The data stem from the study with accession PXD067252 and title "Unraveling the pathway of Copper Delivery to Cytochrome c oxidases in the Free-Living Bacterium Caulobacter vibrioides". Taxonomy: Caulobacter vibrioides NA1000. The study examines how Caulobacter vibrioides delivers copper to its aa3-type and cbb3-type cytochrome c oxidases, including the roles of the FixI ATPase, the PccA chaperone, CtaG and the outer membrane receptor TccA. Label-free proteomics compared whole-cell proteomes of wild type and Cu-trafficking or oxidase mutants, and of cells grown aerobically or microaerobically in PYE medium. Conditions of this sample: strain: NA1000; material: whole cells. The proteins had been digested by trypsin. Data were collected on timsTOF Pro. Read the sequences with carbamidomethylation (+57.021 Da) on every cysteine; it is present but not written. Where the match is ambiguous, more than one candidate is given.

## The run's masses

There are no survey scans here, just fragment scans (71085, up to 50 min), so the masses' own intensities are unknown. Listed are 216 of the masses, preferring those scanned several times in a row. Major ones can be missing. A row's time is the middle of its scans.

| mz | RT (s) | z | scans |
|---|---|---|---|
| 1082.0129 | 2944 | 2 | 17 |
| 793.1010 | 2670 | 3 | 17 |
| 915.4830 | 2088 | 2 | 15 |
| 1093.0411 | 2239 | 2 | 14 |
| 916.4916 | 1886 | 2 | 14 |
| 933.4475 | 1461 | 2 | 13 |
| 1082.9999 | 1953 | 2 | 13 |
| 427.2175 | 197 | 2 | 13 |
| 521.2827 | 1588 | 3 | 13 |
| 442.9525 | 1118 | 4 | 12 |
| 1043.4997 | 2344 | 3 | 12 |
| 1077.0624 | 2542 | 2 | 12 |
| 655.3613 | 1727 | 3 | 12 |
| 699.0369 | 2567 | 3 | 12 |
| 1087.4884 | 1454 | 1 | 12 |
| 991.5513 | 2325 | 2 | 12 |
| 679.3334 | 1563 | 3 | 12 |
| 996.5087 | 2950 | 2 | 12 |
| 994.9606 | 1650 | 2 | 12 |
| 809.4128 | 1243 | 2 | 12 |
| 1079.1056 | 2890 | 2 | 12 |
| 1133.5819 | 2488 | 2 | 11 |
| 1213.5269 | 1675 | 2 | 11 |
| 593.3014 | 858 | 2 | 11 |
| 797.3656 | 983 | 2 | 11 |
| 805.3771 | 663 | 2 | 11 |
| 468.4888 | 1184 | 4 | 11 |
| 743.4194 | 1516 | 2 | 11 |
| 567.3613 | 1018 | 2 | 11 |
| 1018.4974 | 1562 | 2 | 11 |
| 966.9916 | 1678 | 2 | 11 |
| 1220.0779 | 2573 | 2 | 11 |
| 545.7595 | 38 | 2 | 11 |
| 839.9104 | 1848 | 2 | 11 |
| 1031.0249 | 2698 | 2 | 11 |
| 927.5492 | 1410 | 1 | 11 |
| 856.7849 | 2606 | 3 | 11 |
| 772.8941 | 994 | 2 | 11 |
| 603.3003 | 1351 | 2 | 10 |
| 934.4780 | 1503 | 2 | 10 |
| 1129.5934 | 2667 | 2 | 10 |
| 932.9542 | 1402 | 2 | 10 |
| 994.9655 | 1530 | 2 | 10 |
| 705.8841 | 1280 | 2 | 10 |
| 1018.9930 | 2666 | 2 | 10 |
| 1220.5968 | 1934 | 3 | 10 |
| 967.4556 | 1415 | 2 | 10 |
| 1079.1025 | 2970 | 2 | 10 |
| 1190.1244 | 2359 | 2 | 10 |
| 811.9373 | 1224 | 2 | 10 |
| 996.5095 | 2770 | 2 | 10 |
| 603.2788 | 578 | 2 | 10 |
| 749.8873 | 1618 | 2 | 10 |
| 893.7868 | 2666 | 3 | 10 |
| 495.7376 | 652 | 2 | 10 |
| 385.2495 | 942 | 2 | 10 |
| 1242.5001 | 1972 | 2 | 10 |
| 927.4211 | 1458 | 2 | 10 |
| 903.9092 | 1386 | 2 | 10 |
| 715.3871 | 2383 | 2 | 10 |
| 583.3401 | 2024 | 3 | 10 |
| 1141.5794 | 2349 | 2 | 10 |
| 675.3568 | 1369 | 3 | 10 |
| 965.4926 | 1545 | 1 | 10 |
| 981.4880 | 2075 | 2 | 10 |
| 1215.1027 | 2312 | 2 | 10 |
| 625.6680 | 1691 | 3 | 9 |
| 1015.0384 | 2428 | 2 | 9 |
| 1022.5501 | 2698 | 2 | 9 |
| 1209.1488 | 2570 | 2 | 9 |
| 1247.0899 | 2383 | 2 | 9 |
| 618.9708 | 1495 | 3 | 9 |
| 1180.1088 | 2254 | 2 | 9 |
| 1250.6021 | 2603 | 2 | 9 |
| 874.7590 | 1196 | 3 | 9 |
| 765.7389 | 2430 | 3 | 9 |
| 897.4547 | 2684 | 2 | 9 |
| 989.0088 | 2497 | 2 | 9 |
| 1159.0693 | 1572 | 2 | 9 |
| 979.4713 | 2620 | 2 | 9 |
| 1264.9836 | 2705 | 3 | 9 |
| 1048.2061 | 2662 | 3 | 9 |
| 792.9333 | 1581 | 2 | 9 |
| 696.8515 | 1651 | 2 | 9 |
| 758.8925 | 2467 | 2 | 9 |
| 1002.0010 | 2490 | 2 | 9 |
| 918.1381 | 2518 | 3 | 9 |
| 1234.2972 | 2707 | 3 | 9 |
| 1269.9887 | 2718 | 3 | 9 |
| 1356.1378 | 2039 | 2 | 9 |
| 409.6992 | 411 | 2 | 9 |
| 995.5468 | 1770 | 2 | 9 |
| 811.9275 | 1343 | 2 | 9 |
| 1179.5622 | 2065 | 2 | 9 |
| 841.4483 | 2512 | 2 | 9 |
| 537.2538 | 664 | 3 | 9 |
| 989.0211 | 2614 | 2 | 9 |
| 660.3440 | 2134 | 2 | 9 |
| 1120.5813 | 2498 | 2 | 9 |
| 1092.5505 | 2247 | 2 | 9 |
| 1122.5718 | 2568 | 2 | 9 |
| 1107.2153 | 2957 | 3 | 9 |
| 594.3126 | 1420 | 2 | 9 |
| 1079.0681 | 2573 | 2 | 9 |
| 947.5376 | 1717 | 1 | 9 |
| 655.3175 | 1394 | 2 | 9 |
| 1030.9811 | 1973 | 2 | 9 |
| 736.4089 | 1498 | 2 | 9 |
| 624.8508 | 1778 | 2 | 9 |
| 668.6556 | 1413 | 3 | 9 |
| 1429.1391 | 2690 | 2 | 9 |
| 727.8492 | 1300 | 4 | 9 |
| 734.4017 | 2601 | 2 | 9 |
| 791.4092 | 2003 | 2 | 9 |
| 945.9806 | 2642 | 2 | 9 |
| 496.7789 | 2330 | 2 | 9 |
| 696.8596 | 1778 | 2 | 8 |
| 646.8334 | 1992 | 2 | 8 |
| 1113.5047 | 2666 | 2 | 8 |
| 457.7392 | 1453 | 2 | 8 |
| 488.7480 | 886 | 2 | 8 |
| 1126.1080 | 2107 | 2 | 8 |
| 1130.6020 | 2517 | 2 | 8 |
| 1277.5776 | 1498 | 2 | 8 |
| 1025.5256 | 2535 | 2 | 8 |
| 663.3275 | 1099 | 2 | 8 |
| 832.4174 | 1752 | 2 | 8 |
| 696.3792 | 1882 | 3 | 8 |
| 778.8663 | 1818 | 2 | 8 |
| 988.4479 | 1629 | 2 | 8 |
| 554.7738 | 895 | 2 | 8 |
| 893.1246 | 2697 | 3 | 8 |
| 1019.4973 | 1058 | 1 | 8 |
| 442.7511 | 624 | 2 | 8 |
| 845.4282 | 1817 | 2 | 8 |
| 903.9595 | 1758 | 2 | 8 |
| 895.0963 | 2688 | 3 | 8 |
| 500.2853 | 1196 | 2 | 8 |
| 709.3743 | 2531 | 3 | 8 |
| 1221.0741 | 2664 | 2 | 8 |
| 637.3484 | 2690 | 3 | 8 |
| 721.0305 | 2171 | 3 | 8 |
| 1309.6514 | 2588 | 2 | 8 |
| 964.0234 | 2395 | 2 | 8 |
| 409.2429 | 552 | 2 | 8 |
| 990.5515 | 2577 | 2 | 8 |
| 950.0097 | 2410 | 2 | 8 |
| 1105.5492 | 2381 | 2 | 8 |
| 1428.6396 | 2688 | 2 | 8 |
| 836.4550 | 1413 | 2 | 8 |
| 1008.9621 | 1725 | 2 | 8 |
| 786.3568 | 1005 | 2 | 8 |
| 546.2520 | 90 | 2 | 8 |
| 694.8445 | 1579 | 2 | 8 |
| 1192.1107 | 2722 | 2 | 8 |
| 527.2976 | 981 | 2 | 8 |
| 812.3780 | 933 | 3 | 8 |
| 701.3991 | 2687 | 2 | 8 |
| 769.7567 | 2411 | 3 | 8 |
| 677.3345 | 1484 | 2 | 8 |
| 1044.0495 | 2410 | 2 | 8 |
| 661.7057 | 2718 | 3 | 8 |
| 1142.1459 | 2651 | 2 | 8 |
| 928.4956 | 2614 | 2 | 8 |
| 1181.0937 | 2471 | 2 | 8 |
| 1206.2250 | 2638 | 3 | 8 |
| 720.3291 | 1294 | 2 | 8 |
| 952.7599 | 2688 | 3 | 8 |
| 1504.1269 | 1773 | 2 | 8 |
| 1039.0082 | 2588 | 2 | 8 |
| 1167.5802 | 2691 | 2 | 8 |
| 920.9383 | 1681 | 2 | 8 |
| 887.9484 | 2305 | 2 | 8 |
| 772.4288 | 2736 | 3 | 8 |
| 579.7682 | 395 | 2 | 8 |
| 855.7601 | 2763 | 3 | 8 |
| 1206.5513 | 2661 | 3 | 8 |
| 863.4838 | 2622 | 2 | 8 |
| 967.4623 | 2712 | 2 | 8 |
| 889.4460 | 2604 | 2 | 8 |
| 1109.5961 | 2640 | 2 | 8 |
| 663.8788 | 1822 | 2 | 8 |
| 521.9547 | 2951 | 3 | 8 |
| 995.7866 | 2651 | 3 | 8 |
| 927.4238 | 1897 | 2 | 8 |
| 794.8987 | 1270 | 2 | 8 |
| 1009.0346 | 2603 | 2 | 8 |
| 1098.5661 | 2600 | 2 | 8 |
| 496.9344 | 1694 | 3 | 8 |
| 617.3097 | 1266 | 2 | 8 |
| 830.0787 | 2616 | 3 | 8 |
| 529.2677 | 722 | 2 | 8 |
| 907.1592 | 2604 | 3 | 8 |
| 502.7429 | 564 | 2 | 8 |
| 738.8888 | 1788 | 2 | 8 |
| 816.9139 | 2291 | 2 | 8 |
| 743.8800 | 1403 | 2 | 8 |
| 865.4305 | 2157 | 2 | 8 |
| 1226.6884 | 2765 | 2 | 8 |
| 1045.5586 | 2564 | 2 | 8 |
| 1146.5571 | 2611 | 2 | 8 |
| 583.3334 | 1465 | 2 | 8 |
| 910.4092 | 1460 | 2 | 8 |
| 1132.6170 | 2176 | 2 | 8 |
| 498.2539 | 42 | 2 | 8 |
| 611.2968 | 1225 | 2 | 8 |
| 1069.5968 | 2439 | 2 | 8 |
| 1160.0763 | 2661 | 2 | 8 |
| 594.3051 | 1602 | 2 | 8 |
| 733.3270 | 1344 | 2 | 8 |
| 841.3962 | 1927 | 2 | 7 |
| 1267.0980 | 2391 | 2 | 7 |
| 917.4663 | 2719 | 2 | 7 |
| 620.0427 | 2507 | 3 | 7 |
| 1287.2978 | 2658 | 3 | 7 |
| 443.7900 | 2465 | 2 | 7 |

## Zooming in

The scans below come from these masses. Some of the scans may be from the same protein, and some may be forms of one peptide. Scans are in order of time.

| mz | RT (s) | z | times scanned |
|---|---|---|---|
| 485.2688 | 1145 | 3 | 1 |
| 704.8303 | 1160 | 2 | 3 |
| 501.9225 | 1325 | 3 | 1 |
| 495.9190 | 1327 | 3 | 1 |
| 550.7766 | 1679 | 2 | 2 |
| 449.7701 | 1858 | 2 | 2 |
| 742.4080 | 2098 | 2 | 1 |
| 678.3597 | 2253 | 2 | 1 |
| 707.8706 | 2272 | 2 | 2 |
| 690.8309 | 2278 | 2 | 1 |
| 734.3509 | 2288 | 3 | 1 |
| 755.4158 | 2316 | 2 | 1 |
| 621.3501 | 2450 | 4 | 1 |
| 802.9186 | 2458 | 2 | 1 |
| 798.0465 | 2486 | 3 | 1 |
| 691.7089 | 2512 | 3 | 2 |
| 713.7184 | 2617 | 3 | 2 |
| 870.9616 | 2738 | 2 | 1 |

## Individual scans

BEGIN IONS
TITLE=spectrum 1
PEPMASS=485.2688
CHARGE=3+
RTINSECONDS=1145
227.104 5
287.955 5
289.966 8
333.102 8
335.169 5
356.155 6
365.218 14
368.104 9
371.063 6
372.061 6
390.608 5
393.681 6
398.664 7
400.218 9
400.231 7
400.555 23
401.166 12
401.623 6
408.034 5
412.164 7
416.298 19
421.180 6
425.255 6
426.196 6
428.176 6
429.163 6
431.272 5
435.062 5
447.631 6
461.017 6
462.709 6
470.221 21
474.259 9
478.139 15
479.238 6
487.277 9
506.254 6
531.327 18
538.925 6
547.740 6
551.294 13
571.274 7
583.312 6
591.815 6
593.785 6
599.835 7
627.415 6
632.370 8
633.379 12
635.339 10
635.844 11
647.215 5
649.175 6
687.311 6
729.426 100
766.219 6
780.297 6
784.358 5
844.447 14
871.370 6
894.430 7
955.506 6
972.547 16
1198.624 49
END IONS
Fragment annotation: 729.43: y_6; 1198.62: y_10; 470.22: internal PEKD; 416.30: y_3; 531.33: y_4; 972.55: y_8; 844.45: y_7; 365.22: y_6 2+; 551.29: y_9 2+; 635.84: y_11 2+ 13C; 635.34: y_11 2+; 400.22: y_10 3+; 632.37: y_5; 599.84: y_10 2+; 429.16: internal DPTD; 955.51: y_8-NH3; 227.10: internal PE
ID: ALAPEKDPTDIKR
Match probability: 99%
Source protein: Biotin synthase related domain containing protein (CCNA_02417, A0A0H3CAL3)

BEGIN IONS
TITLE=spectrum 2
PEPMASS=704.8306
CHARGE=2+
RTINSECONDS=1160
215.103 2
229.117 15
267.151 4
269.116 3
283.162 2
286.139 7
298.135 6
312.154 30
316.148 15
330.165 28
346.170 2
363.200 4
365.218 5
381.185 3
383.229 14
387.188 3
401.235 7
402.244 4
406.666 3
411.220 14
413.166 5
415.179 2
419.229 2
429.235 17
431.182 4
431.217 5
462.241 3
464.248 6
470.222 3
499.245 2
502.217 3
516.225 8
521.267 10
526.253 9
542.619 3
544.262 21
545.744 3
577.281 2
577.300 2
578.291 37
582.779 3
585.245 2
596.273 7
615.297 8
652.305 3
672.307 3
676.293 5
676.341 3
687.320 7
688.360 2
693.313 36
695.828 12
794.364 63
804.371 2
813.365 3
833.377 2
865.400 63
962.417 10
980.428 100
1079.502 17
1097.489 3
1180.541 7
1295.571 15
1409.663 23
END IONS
Fragment annotation: 980.43: y_10; 794.36: y_8; 865.40: y_9; 578.29: y_6; 693.31: y_7; 312.15: b_3-H2O; 330.17: b_3; 544.26: b_5; 429.24: b_4; 1079.50: y_11; 1295.57: y_13; 229.12: b_2; 316.15: internal DTV; 411.22: b_4-H2O; 695.83: parent-H2O 2+; 521.27: y_5; 962.42: y_10-H2O; 526.25: b_5-H2O; 615.30: b_6; 1180.54: y_12; 286.14: internal VDA; 464.25: y_4; 676.29: y_7-NH3; 363.20: y_3; 387.19: internal TVDA; 813.37: b_8-H2O; 346.17: y_3-NH3; 215.10: internal VD
ID: LDTVDATDGGTTSR
Match probability: 99%
Source protein: TonB-dependent receptor (CCNA_01203, A0A0H3C6R8)

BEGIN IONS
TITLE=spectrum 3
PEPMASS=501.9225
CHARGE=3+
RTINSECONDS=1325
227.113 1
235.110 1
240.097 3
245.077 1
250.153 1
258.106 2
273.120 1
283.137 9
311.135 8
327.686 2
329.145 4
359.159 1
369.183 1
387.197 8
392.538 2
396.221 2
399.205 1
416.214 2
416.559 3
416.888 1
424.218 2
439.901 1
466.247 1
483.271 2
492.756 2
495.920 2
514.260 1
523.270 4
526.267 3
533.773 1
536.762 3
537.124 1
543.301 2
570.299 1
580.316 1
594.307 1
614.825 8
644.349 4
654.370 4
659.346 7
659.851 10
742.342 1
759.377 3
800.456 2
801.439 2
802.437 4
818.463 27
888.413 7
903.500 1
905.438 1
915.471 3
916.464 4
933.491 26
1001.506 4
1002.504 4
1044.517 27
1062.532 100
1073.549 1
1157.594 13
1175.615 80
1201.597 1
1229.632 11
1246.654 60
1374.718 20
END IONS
Fragment annotation: 1062.53: y_8; 1175.62: y_9; 1246.65: y_10; 1044.52: y_8-H2O; 818.46: y_6; 933.49: y_7; 1374.72: y_12; 1157.59: y_9-H2O; 1229.63: y_10-NH3; 659.85: y_11 2+ 13C; 387.20: y_3; 614.83: y_10-H2O 2+; 311.14: b_4-H2O; 659.35: y_11 2+; 329.15: b_4; 916.46: y_7-NH3; 654.37: y_5-NH3; 915.47: y_7-H2O; 240.10: b_3-H2O; 526.27: y_4-NH3; 327.69: y_5-NH3 2+; 543.30: y_4; 495.92: parent-H2O 3+; 424.22: b_5-H2O; 801.44: y_6-NH3; 258.11: b_3; 800.46: y_6-H2O; 245.08: internal ED; 273.12: y_2-NH3; 369.18: y_3-H2O; 439.90: y_11 3+
ID: EGAAIEDFKRPDR
Match probability: 99%
Source protein: UDP-glucose 6-dehydrogenase (CCNA_02464, A0A0H3C951)

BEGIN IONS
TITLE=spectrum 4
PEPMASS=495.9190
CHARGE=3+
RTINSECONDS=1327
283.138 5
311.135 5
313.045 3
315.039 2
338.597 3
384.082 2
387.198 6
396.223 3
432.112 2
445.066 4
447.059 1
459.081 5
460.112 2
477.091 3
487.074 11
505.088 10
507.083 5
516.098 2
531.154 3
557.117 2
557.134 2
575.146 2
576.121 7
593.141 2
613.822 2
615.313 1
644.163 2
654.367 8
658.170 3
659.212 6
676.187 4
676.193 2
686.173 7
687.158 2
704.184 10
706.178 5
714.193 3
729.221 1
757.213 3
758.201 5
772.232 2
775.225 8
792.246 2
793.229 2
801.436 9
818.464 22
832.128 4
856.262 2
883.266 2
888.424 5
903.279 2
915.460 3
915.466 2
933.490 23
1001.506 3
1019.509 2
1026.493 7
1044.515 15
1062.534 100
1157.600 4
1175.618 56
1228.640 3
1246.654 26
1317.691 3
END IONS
Compared with scan 3, this peptide measures about 18.01 Da lighter. Shared peaks include that scan's y_3, y_6, y_7, y_8, y_9 and y_10. Moved by the same mass: scan 3's b_4 to 311.14.
Fragment annotation: 1062.53: y_8; 1175.62: y_9; 1246.65: y_10; 933.49: y_7; 818.46: y_6; 1044.52: y_8-H2O; 801.44: y_6-NH3; 654.37: y_5-NH3; 387.20: y_3; 311.14: b_4; 283.14: a_4; 1157.60: y_9-H2O; 1228.64: y_10-H2O; 1317.69: y_11; 615.31: y_10-NH3 2+
ID: [Glu->pyro-Glu]-EGAAIEDFKRPDR
Match probability: 70%
Source protein: UDP-glucose 6-dehydrogenase (CCNA_02464, A0A0H3C951), if the peptide is right

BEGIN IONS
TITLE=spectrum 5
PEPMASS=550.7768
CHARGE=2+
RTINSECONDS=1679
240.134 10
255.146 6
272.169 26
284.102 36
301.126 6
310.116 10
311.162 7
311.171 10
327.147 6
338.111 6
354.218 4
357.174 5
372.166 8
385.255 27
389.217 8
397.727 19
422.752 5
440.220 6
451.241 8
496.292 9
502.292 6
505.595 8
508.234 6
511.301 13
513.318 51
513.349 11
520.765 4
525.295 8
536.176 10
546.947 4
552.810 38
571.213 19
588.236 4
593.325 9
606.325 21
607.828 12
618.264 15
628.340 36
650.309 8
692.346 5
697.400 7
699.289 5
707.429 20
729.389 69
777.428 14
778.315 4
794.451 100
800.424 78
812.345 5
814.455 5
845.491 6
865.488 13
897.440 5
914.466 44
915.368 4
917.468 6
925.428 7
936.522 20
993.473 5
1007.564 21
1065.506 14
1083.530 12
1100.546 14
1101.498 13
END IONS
Fragment annotation: 800.42: y_7; 729.39: y_6; 513.32: y_4; 914.47: y_8; 628.34: y_5; 284.10: b_2-NH3; 385.26: y_3; 272.17: y_2; 571.21: b_5-NH3; 1100.55: parent; 496.29: y_4-NH3; 372.17: b_3; 255.15: y_2-NH3; 301.13: b_2; 357.17: internal DQI; 897.44: y_8-NH3; 812.35: b_7-NH3; 588.24: b_5
ID: WNATDQIPR
Match probability: 99%
Source protein: TonB-dependent receptor (CCNA_01203, A0A0H3C6R8)

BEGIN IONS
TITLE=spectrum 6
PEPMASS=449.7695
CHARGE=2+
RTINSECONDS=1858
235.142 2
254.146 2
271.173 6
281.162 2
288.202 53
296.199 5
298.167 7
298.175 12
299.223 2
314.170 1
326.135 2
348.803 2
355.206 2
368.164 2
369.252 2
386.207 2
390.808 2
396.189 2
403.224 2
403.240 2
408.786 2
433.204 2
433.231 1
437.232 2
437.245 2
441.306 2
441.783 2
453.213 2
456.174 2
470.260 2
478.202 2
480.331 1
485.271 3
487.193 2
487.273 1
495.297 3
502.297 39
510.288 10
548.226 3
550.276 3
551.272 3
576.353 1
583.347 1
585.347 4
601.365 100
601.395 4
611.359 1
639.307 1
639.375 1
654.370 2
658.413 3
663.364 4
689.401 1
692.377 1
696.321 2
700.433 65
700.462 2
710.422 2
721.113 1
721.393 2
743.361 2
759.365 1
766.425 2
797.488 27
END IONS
Fragment annotation: 601.37: y_5; 700.43: y_6; 288.20: y_2; 502.30: y_4; 797.49: y_7; 298.18: b_3; 510.29: internal PVVVD; 271.17: y_2-NH3; 296.20: internal PVV; 485.27: y_4-NH3; 314.17: internal VVD
ID: TPVVVDLR
Match probability: 99%
Source protein: UDP-glucose 6-dehydrogenase (CCNA_02464, A0A0H3C951)

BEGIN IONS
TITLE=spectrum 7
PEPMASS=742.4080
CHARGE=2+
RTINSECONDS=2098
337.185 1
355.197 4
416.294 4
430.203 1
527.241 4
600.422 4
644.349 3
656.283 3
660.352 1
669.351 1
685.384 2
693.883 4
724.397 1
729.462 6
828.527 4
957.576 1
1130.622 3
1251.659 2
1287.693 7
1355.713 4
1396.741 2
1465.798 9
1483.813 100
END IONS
Fragment annotation: 1483.81: parent; 1287.69: y_12; 729.46: y_6; 693.88: y_13 2+; 828.53: y_7; 416.29: y_3; 355.20: b_4; 600.42: y_5; 527.24: b_6; 656.28: b_7; 644.35: y_12 2+; 957.58: y_8; 669.35: b_13 2+; 660.35: b_13-H2O 2+; 337.19: b_4-H2O
ID: PVGTGDEVEAIIRK
Match probability: 99%
Source protein: UDP-glucose 6-dehydrogenase (CCNA_02464, A0A0H3C951)

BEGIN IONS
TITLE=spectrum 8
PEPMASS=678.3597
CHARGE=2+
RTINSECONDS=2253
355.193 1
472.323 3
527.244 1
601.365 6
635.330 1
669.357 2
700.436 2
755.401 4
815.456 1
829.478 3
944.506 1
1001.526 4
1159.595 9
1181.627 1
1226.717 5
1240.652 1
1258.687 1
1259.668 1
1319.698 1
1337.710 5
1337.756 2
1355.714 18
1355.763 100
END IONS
Compared with scan 7, the neutral mass is about 128.10 Da lighter. The peaks in common include that scan's b_4 and b_6. Shifted by that mass: scan 7's y_5 to 472.32 (y_4 here), y_6 to 601.37 (y_5 here), y_7 to 700.44 (y_6 here), y_8 to 829.48 (y_7 here), y_12 to 1159.60 (y_11 here).
Fragment annotation: 1355.71: parent; 1159.60: y_11; 601.37: y_5; 1001.53: y_9; 829.48: y_7; 472.32: y_4; 669.36: parent-H2O 2+; 700.44: y_6; 527.24: b_6; 1240.65: y_12-H2O; 944.51: y_8; 355.19: b_4
ID: PVGTGDEVEAIIR
Match probability: 99%
Source protein: UDP-glucose 6-dehydrogenase (CCNA_02464, A0A0H3C951)

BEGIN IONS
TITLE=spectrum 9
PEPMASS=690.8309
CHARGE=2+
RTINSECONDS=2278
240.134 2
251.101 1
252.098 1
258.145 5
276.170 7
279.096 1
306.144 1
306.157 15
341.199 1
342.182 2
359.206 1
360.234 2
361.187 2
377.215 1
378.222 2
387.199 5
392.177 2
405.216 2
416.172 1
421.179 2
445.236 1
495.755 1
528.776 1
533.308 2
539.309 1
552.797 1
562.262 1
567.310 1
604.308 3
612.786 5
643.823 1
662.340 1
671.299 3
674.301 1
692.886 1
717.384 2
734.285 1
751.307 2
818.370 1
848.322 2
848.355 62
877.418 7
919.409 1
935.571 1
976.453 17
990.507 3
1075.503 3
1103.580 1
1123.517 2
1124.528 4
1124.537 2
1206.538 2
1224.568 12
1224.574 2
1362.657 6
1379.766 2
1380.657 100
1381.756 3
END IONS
Fragment annotation: 1380.66: parent; 848.36: y_7; 976.45: y_8; 306.16: y_2; 1224.57: y_10; 276.17: internal FK; 387.20: b_4-H2O; 258.15: b_3; 612.79: y_10 2+; 1075.50: b_10; 1206.54: b_11; 240.13: b_3-H2O; 405.22: b_4; 421.18: y_3; 751.31: y_6; 533.31: b_5; 1123.52: y_9; 734.29: y_6-NH3; 416.17: y_7-NH3 2+; 562.26: y_9 2+; 377.22: a_4
ID: GVTFKPNTDDMR
Match probability: 99%
Source protein: UDP-glucose 6-dehydrogenase (CCNA_02464, A0A0H3C951)

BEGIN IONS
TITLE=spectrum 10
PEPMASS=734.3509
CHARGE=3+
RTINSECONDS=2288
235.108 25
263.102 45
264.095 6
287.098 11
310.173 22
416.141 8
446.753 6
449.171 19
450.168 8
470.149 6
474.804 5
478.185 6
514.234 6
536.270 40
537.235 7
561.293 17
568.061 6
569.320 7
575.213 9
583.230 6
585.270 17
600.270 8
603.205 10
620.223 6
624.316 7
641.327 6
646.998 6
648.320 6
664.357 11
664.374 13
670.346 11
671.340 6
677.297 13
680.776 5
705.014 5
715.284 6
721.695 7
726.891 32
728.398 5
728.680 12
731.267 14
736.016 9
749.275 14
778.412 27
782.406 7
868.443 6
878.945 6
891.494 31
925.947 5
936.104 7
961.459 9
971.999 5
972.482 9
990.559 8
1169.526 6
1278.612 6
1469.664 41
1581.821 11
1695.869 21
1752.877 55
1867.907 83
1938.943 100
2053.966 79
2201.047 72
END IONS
Fragment annotation: 1938.94: y_17; 1867.91: y_16; 2053.97: y_18; 2201.05: parent; 1752.88: y_15; 263.10: b_2; 536.27: y_4; 726.89: y_12 2+; 891.49: y_7; 778.41: y_6; 235.11: a_2; 310.17: y_2; 1695.87: y_14; 449.17: b_4; 731.27: b_7-H2O; 749.28: b_7; 664.37: y_5; 728.68: parent-NH3 3+; 1581.82: y_13; 287.10: internal DGN; 670.35: y_11 2+; 603.21: b_6-NH3; 961.46: y_17-NH3 2+; 416.14: internal DGNE; 990.56: y_8; 782.41: y_13-H2O 2+; 569.32: y_9 2+; 868.44: y_15-NH3 2+; 620.22: b_6; 925.95: y_16-NH3 2+
ID: FDADGNEISDFVLNKPEYK
Match probability: 99%
Source protein: 3-isopropylmalate dehydratase small subunit (leuD, B8GY65)

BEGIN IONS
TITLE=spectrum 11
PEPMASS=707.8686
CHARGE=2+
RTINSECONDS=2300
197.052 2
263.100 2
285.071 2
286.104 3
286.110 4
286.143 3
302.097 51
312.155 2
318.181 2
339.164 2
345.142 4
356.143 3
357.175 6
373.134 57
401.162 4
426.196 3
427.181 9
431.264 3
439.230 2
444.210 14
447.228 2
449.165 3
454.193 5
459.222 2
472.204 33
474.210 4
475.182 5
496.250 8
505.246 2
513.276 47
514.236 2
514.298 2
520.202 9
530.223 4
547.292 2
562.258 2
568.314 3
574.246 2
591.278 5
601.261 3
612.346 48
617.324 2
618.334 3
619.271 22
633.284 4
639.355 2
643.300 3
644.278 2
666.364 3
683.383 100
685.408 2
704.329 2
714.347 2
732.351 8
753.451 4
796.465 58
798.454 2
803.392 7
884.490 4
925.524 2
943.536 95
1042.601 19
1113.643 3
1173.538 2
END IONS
Fragment annotation: 683.38: y_7; 943.54: y_9; 796.47: y_8; 373.13: b_4; 302.10: b_3; 612.35: y_6; 513.28: y_5; 472.20: b_5; 619.27: b_6; 1042.60: y_10; 444.21: a_5; 496.25: y_5-NH3; 732.35: b_7; 803.39: b_8; 357.18: internal ADAV; 454.19: b_5-H2O; 591.28: a_6; 345.14: a_4; 601.26: b_6-H2O; 1113.64: y_11; 431.26: internal AVFI; 339.16: internal GTPT[Dehydrated]; 318.18: internal AVF; 439.23: y_4-NH3; 925.52: y_9-H2O; 714.35: b_7-H2O
ID: DADAVFIAVGTPT[Dehydrated]R
Match probability: 45%
Alternatives: DADAVFIAVGT[Dehydrated]PTR (45%)
Source protein: UDP-glucose 6-dehydrogenase (CCNA_02464, A0A0H3C951)

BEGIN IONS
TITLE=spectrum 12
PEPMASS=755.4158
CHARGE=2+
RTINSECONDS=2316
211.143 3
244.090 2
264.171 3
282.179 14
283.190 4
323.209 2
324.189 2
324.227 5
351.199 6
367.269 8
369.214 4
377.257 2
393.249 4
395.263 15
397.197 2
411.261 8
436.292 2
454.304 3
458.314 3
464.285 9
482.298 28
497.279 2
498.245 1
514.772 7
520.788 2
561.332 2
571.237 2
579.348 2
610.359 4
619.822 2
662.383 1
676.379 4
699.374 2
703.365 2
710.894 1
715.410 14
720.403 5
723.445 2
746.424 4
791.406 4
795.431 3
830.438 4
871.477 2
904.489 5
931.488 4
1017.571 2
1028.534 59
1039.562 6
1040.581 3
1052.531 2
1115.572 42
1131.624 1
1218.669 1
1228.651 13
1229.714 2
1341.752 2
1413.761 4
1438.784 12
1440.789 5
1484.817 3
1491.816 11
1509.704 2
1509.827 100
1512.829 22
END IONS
Fragment annotation: 1509.83: parent; 1028.53: y_10; 1115.57: y_11; 482.30: b_5; 395.26: b_4; 282.18: b_3; 715.41: y_7; 1228.65: y_12; 1438.78: y_14; 464.29: b_5-H2O; 367.27: a_4; 411.26: internal PLLS; 514.77: y_10 2+; 324.23: internal PLL; 830.44: y_8; 931.49: y_9; 746.42: parent-H2O 2+; 795.43: b_8; 264.17: b_3-H2O; 454.30: a_5; 211.14: internal PL; 458.31: y_4; 377.26: b_4-H2O; 579.35: b_6; 1341.75: y_13; 571.24: internal PTDGAE; 561.33: b_6-H2O; 1052.53: b_11; 662.38: b_7-H2O; 710.89: y_14-H2O 2+
ID: APLLSPTDGAELGLR
Match probability: 99%
Source protein: TonB-dependent receptor (CCNA_01203, A0A0H3C6R8)

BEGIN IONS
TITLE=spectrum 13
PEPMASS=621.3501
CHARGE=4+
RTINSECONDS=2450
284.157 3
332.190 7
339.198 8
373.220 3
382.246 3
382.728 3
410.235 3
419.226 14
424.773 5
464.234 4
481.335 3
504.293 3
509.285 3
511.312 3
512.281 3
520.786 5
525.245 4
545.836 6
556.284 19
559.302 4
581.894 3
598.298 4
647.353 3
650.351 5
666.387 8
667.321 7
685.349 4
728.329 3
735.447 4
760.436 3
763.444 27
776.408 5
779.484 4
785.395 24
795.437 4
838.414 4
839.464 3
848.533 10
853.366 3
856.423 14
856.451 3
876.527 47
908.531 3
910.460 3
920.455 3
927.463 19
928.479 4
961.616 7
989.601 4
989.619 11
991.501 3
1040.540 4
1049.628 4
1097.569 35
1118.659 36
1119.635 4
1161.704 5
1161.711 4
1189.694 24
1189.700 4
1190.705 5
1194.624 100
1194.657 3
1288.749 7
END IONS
Fragment annotation: 1194.62: y_13; 876.53: b_8; 1118.66: b_10; 1097.57: y_12; 763.44: b_7; 785.40: y_8; 1189.69: b_11; 927.46: y_10; 556.28: y_6; 856.42: y_9; 419.23: y_5; 989.62: b_9; 848.53: a_8; 961.62: a_9; 667.32: y_7-NH3; 332.19: y_4; 1288.75: b_12; 520.79: y_11 2+; 1161.70: a_11; 1190.71: b_11 13C; 464.23: y_10 2+; 735.45: a_7; 838.41: y_9-H2O; 1040.54: y_11; 760.44: b_23 3+; 373.22: b_7-H2O 2+; 647.35: y_14 2+
ID: PLLRPGELIEAVPGLAATQHSGAGK
Match probability: 99%
Source protein: TonB-dependent receptor (CCNA_01203, A0A0H3C6R8)

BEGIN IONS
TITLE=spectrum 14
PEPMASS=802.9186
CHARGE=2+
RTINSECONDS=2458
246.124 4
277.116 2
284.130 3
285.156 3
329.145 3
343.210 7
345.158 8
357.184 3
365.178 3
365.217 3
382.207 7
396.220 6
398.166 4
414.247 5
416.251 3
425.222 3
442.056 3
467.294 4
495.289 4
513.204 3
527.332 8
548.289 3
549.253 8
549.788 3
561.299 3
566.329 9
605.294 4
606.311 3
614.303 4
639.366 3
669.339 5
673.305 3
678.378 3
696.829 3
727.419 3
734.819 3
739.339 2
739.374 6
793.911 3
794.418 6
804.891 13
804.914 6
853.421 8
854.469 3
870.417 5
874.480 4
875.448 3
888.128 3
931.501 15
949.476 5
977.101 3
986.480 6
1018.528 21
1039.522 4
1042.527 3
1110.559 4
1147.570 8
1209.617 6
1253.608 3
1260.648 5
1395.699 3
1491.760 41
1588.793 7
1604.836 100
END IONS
Fragment annotation: 1604.84: parent; 1491.76: y_15; 566.33: b_6; 345.16: internal ASW; 853.42: y_8; 382.21: internal PNAV; 396.22: b_4; 1209.62: y_12; 794.42: parent-NH3 2+; 1039.52: y_10; 1110.56: y_11; 495.29: b_5; 605.29: y_6; 548.29: y_5; 285.16: internal NAV; 793.91: parent-H2O 2+
ID: IPNAVASVFTGGASWK
Match probability: 90%
Source protein: TonB-dependent receptor (CCNA_01203, A0A0H3C6R8)

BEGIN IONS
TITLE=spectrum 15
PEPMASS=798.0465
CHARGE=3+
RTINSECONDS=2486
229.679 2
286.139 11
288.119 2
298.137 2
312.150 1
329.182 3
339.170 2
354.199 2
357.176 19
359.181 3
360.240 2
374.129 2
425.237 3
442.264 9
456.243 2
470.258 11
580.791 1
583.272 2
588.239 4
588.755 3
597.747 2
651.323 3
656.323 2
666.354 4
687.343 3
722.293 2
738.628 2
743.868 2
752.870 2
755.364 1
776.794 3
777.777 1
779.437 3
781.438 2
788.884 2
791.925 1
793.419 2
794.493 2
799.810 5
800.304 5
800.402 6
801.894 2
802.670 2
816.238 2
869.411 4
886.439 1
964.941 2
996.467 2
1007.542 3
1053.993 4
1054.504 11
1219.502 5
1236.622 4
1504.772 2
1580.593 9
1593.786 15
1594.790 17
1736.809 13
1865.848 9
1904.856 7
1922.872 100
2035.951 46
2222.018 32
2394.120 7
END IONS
Fragment annotation: 1922.87: y_17; 2035.95: y_18; 2222.02: y_20; 357.18: b_4; 1736.81: y_15; 286.14: b_3; 470.26: b_5; 1865.85: y_16; 442.26: a_5; 1904.86: y_17-H2O; 1053.99: y_19 2+; 666.35: y_5; 1236.62: y_11; 329.18: a_4; 687.34: y_12 2+; 1007.54: y_8; 779.44: y_6; 656.32: b_7; 339.17: b_4-H2O; 752.87: y_13 2+; 288.12: internal GET
ID: GLDAIGETMMHGGDIDLFESKR
Match probability: 99%
Source protein: 3-isopropylmalate dehydratase small subunit (leuD, B8GY65)

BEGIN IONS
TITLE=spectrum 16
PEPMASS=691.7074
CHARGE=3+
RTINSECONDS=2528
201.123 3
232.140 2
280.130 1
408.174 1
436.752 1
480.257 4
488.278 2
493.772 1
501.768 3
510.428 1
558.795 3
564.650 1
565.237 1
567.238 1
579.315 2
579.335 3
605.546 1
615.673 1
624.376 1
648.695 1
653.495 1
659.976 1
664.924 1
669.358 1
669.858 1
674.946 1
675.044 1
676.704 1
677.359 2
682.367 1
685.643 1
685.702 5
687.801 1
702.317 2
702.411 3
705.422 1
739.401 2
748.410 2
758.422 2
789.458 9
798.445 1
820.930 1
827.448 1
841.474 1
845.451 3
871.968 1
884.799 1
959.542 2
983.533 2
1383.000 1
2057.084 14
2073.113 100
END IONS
Fragment annotation: 2073.11: parent; 789.46: y_7; 685.70: parent-H2O 3+; 480.26: y_4; 201.12: a_2; 845.45: b_7; 758.42: b_6; 579.32: y_5; 232.14: y_2; 983.53: y_9-H2O; 841.47: y_15 2+; 827.45: b_7-H2O; 436.75: y_8 2+; 615.67: y_16 3+
ID: DLYRPLSLNET[Dehydrated]PIVFTGR
Match probability: 35%
Source protein: UDP-glucose 6-dehydrogenase (CCNA_02464, A0A0H3C951), if the peptide is right

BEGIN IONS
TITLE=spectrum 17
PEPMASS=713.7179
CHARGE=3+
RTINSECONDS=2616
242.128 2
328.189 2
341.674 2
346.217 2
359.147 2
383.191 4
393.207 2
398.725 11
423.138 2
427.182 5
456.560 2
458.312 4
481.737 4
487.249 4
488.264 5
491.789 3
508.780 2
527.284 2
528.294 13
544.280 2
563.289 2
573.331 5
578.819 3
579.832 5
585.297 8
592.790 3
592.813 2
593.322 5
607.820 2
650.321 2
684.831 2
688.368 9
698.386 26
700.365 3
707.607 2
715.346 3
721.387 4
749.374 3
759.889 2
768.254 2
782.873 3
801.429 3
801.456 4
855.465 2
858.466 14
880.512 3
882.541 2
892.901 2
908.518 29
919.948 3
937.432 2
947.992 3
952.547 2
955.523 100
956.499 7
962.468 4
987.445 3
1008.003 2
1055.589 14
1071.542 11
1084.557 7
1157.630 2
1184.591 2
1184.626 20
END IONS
Fragment annotation: 955.52: y_9; 908.52: b_8; 698.39: b_6; 1184.63: b_10; 1055.59: b_9; 858.47: y_8; 528.29: b_9 2+; 688.37: y_6; 585.30: b_5; 1084.56: y_10; 573.33: y_5; 458.31: y_4; 721.39: y_13 2+; 801.46: y_7; 383.19: internal PGLD; 592.81: b_10 2+
ID: LERGEIPIFEPGLDDLVAR
Match probability: 99%
Source protein: UDP-glucose 6-dehydrogenase (CCNA_02464, A0A0H3C951)

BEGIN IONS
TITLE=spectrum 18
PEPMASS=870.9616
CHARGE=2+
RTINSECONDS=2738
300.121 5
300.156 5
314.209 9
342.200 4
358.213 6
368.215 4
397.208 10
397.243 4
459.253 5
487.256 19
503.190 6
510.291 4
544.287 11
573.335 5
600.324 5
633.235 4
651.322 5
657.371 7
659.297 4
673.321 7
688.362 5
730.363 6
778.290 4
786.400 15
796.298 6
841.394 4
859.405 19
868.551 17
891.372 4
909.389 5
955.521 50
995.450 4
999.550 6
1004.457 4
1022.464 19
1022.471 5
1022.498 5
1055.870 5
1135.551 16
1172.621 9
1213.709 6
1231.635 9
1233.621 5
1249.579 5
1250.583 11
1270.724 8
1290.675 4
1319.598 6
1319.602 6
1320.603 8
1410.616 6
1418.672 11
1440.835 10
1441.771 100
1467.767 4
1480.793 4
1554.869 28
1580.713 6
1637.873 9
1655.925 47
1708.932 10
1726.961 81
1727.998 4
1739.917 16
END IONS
Compared with scan 17, the neutral mass is about 398.22 Da lighter. Shared peaks include scan 17's y_5, y_6 and y_9. Moved by the same mass: that scan's b_6 to 300.16 (b_3 here), b_8 to 510.29 (b_5 here), b_9 to 657.37 (b_6 here), b_10 to 786.40 (b_7 here).
Fragment annotation: 1441.77: y_13; 955.52: y_9; 1554.87: y_14; 487.26: internal PIFE; 786.40: b_7; 397.21: b_4; 1231.64: y_11; 657.37: b_6; 358.21: internal PIF; 573.34: y_5; 300.16: b_3; 688.36: y_6; 510.29: b_5
ID: GEIPIFEPGLDDLVAR
Match probability: 99%
Source protein: UDP-glucose 6-dehydrogenase (CCNA_02464, A0A0H3C951)
Probable second peptide in the scan: LISTEGEEYLDCVAGIATNGLGHAHPALVEVLK (4+), giving 314.21: b_3; 730.36: b_7; 859.41: b_8; 868.55: y_8; 1022.47: b_9; 1135.55: b_10; 1213.71: y_11; 1250.58: b_11; 1270.72: y_12; 1410.62: b_12; 1440.84: y_14; 1580.71: b_14; 1655.93: y_16; 1726.96: y_17

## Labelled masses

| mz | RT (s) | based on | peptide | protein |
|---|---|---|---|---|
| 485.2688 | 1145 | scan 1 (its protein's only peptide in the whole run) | ALAPEKDPTDIKR | Biotin synthase related domain containing protein (A0A0H3CAL3) (rests on one peptide) |
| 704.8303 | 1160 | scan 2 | LDTVDATDGGTTSR | TonB-dependent receptor (A0A0H3C6R8) |
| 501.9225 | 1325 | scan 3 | EGAAIEDFKRPDR | UDP-glucose 6-dehydrogenase (A0A0H3C951) |
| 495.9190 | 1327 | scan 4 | [Glu->pyro-Glu]-EGAAIEDFKRPDR (uncertain) | UDP-glucose 6-dehydrogenase (A0A0H3C951), if the peptide is right |
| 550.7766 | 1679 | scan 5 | WNATDQIPR | TonB-dependent receptor (A0A0H3C6R8) |
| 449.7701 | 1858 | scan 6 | TPVVVDLR | UDP-glucose 6-dehydrogenase (A0A0H3C951) |
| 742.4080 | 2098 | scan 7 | PVGTGDEVEAIIRK | UDP-glucose 6-dehydrogenase (A0A0H3C951) |
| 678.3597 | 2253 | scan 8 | PVGTGDEVEAIIR | UDP-glucose 6-dehydrogenase (A0A0H3C951) |
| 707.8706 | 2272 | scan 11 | DADAVFIAVGTPT[Dehydrated]R (site uncertain) | UDP-glucose 6-dehydrogenase (A0A0H3C951) |
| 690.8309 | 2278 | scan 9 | GVTFKPNTDDMR | UDP-glucose 6-dehydrogenase (A0A0H3C951) |
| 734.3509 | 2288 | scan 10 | FDADGNEISDFVLNKPEYK | leuD |
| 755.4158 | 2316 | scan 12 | APLLSPTDGAELGLR | TonB-dependent receptor (A0A0H3C6R8) |
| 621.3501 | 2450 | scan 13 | PLLRPGELIEAVPGLAATQHSGAGK | TonB-dependent receptor (A0A0H3C6R8) |
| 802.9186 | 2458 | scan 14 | IPNAVASVFTGGASWK | TonB-dependent receptor (A0A0H3C6R8) |
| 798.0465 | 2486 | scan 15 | GLDAIGETMMHGGDIDLFESKR | leuD |
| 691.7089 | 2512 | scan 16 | DLYRPLSLNET[Dehydrated]PIVFTGR (only a guess) | UDP-glucose 6-dehydrogenase (A0A0H3C951), if the peptide is right |
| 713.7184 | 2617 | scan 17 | LERGEIPIFEPGLDDLVAR | UDP-glucose 6-dehydrogenase (A0A0H3C951) |
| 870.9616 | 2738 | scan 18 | GEIPIFEPGLDDLVAR | UDP-glucose 6-dehydrogenase (A0A0H3C951) |

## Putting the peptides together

- Scans 2, 5, 12, 13 and 14: 5 peptides of TonB-dependent receptor (CCNA_01203, A0A0H3C6R8). These scans cover residues 57-81, 231-239, 250-263, 461-475 and 547-562 of its 660 residues.
- Scans 3, 6, 7, 8, 9, 11, 17 and 18: 8 peptides of UDP-glucose 6-dehydrogenase (CCNA_02464, A0A0H3C951). These scans cover residues 39-57, 76-89, 124-137, 155-167, 321-332 and 407-414 of its 435 residues. Scans 4 and 16 may belong here too.
- Scans 10 and 15: 2 peptides of 3-isopropylmalate dehydratase small subunit (leuD, B8GY65). These scans cover residues 48-66 and 172-193 of its 202 residues.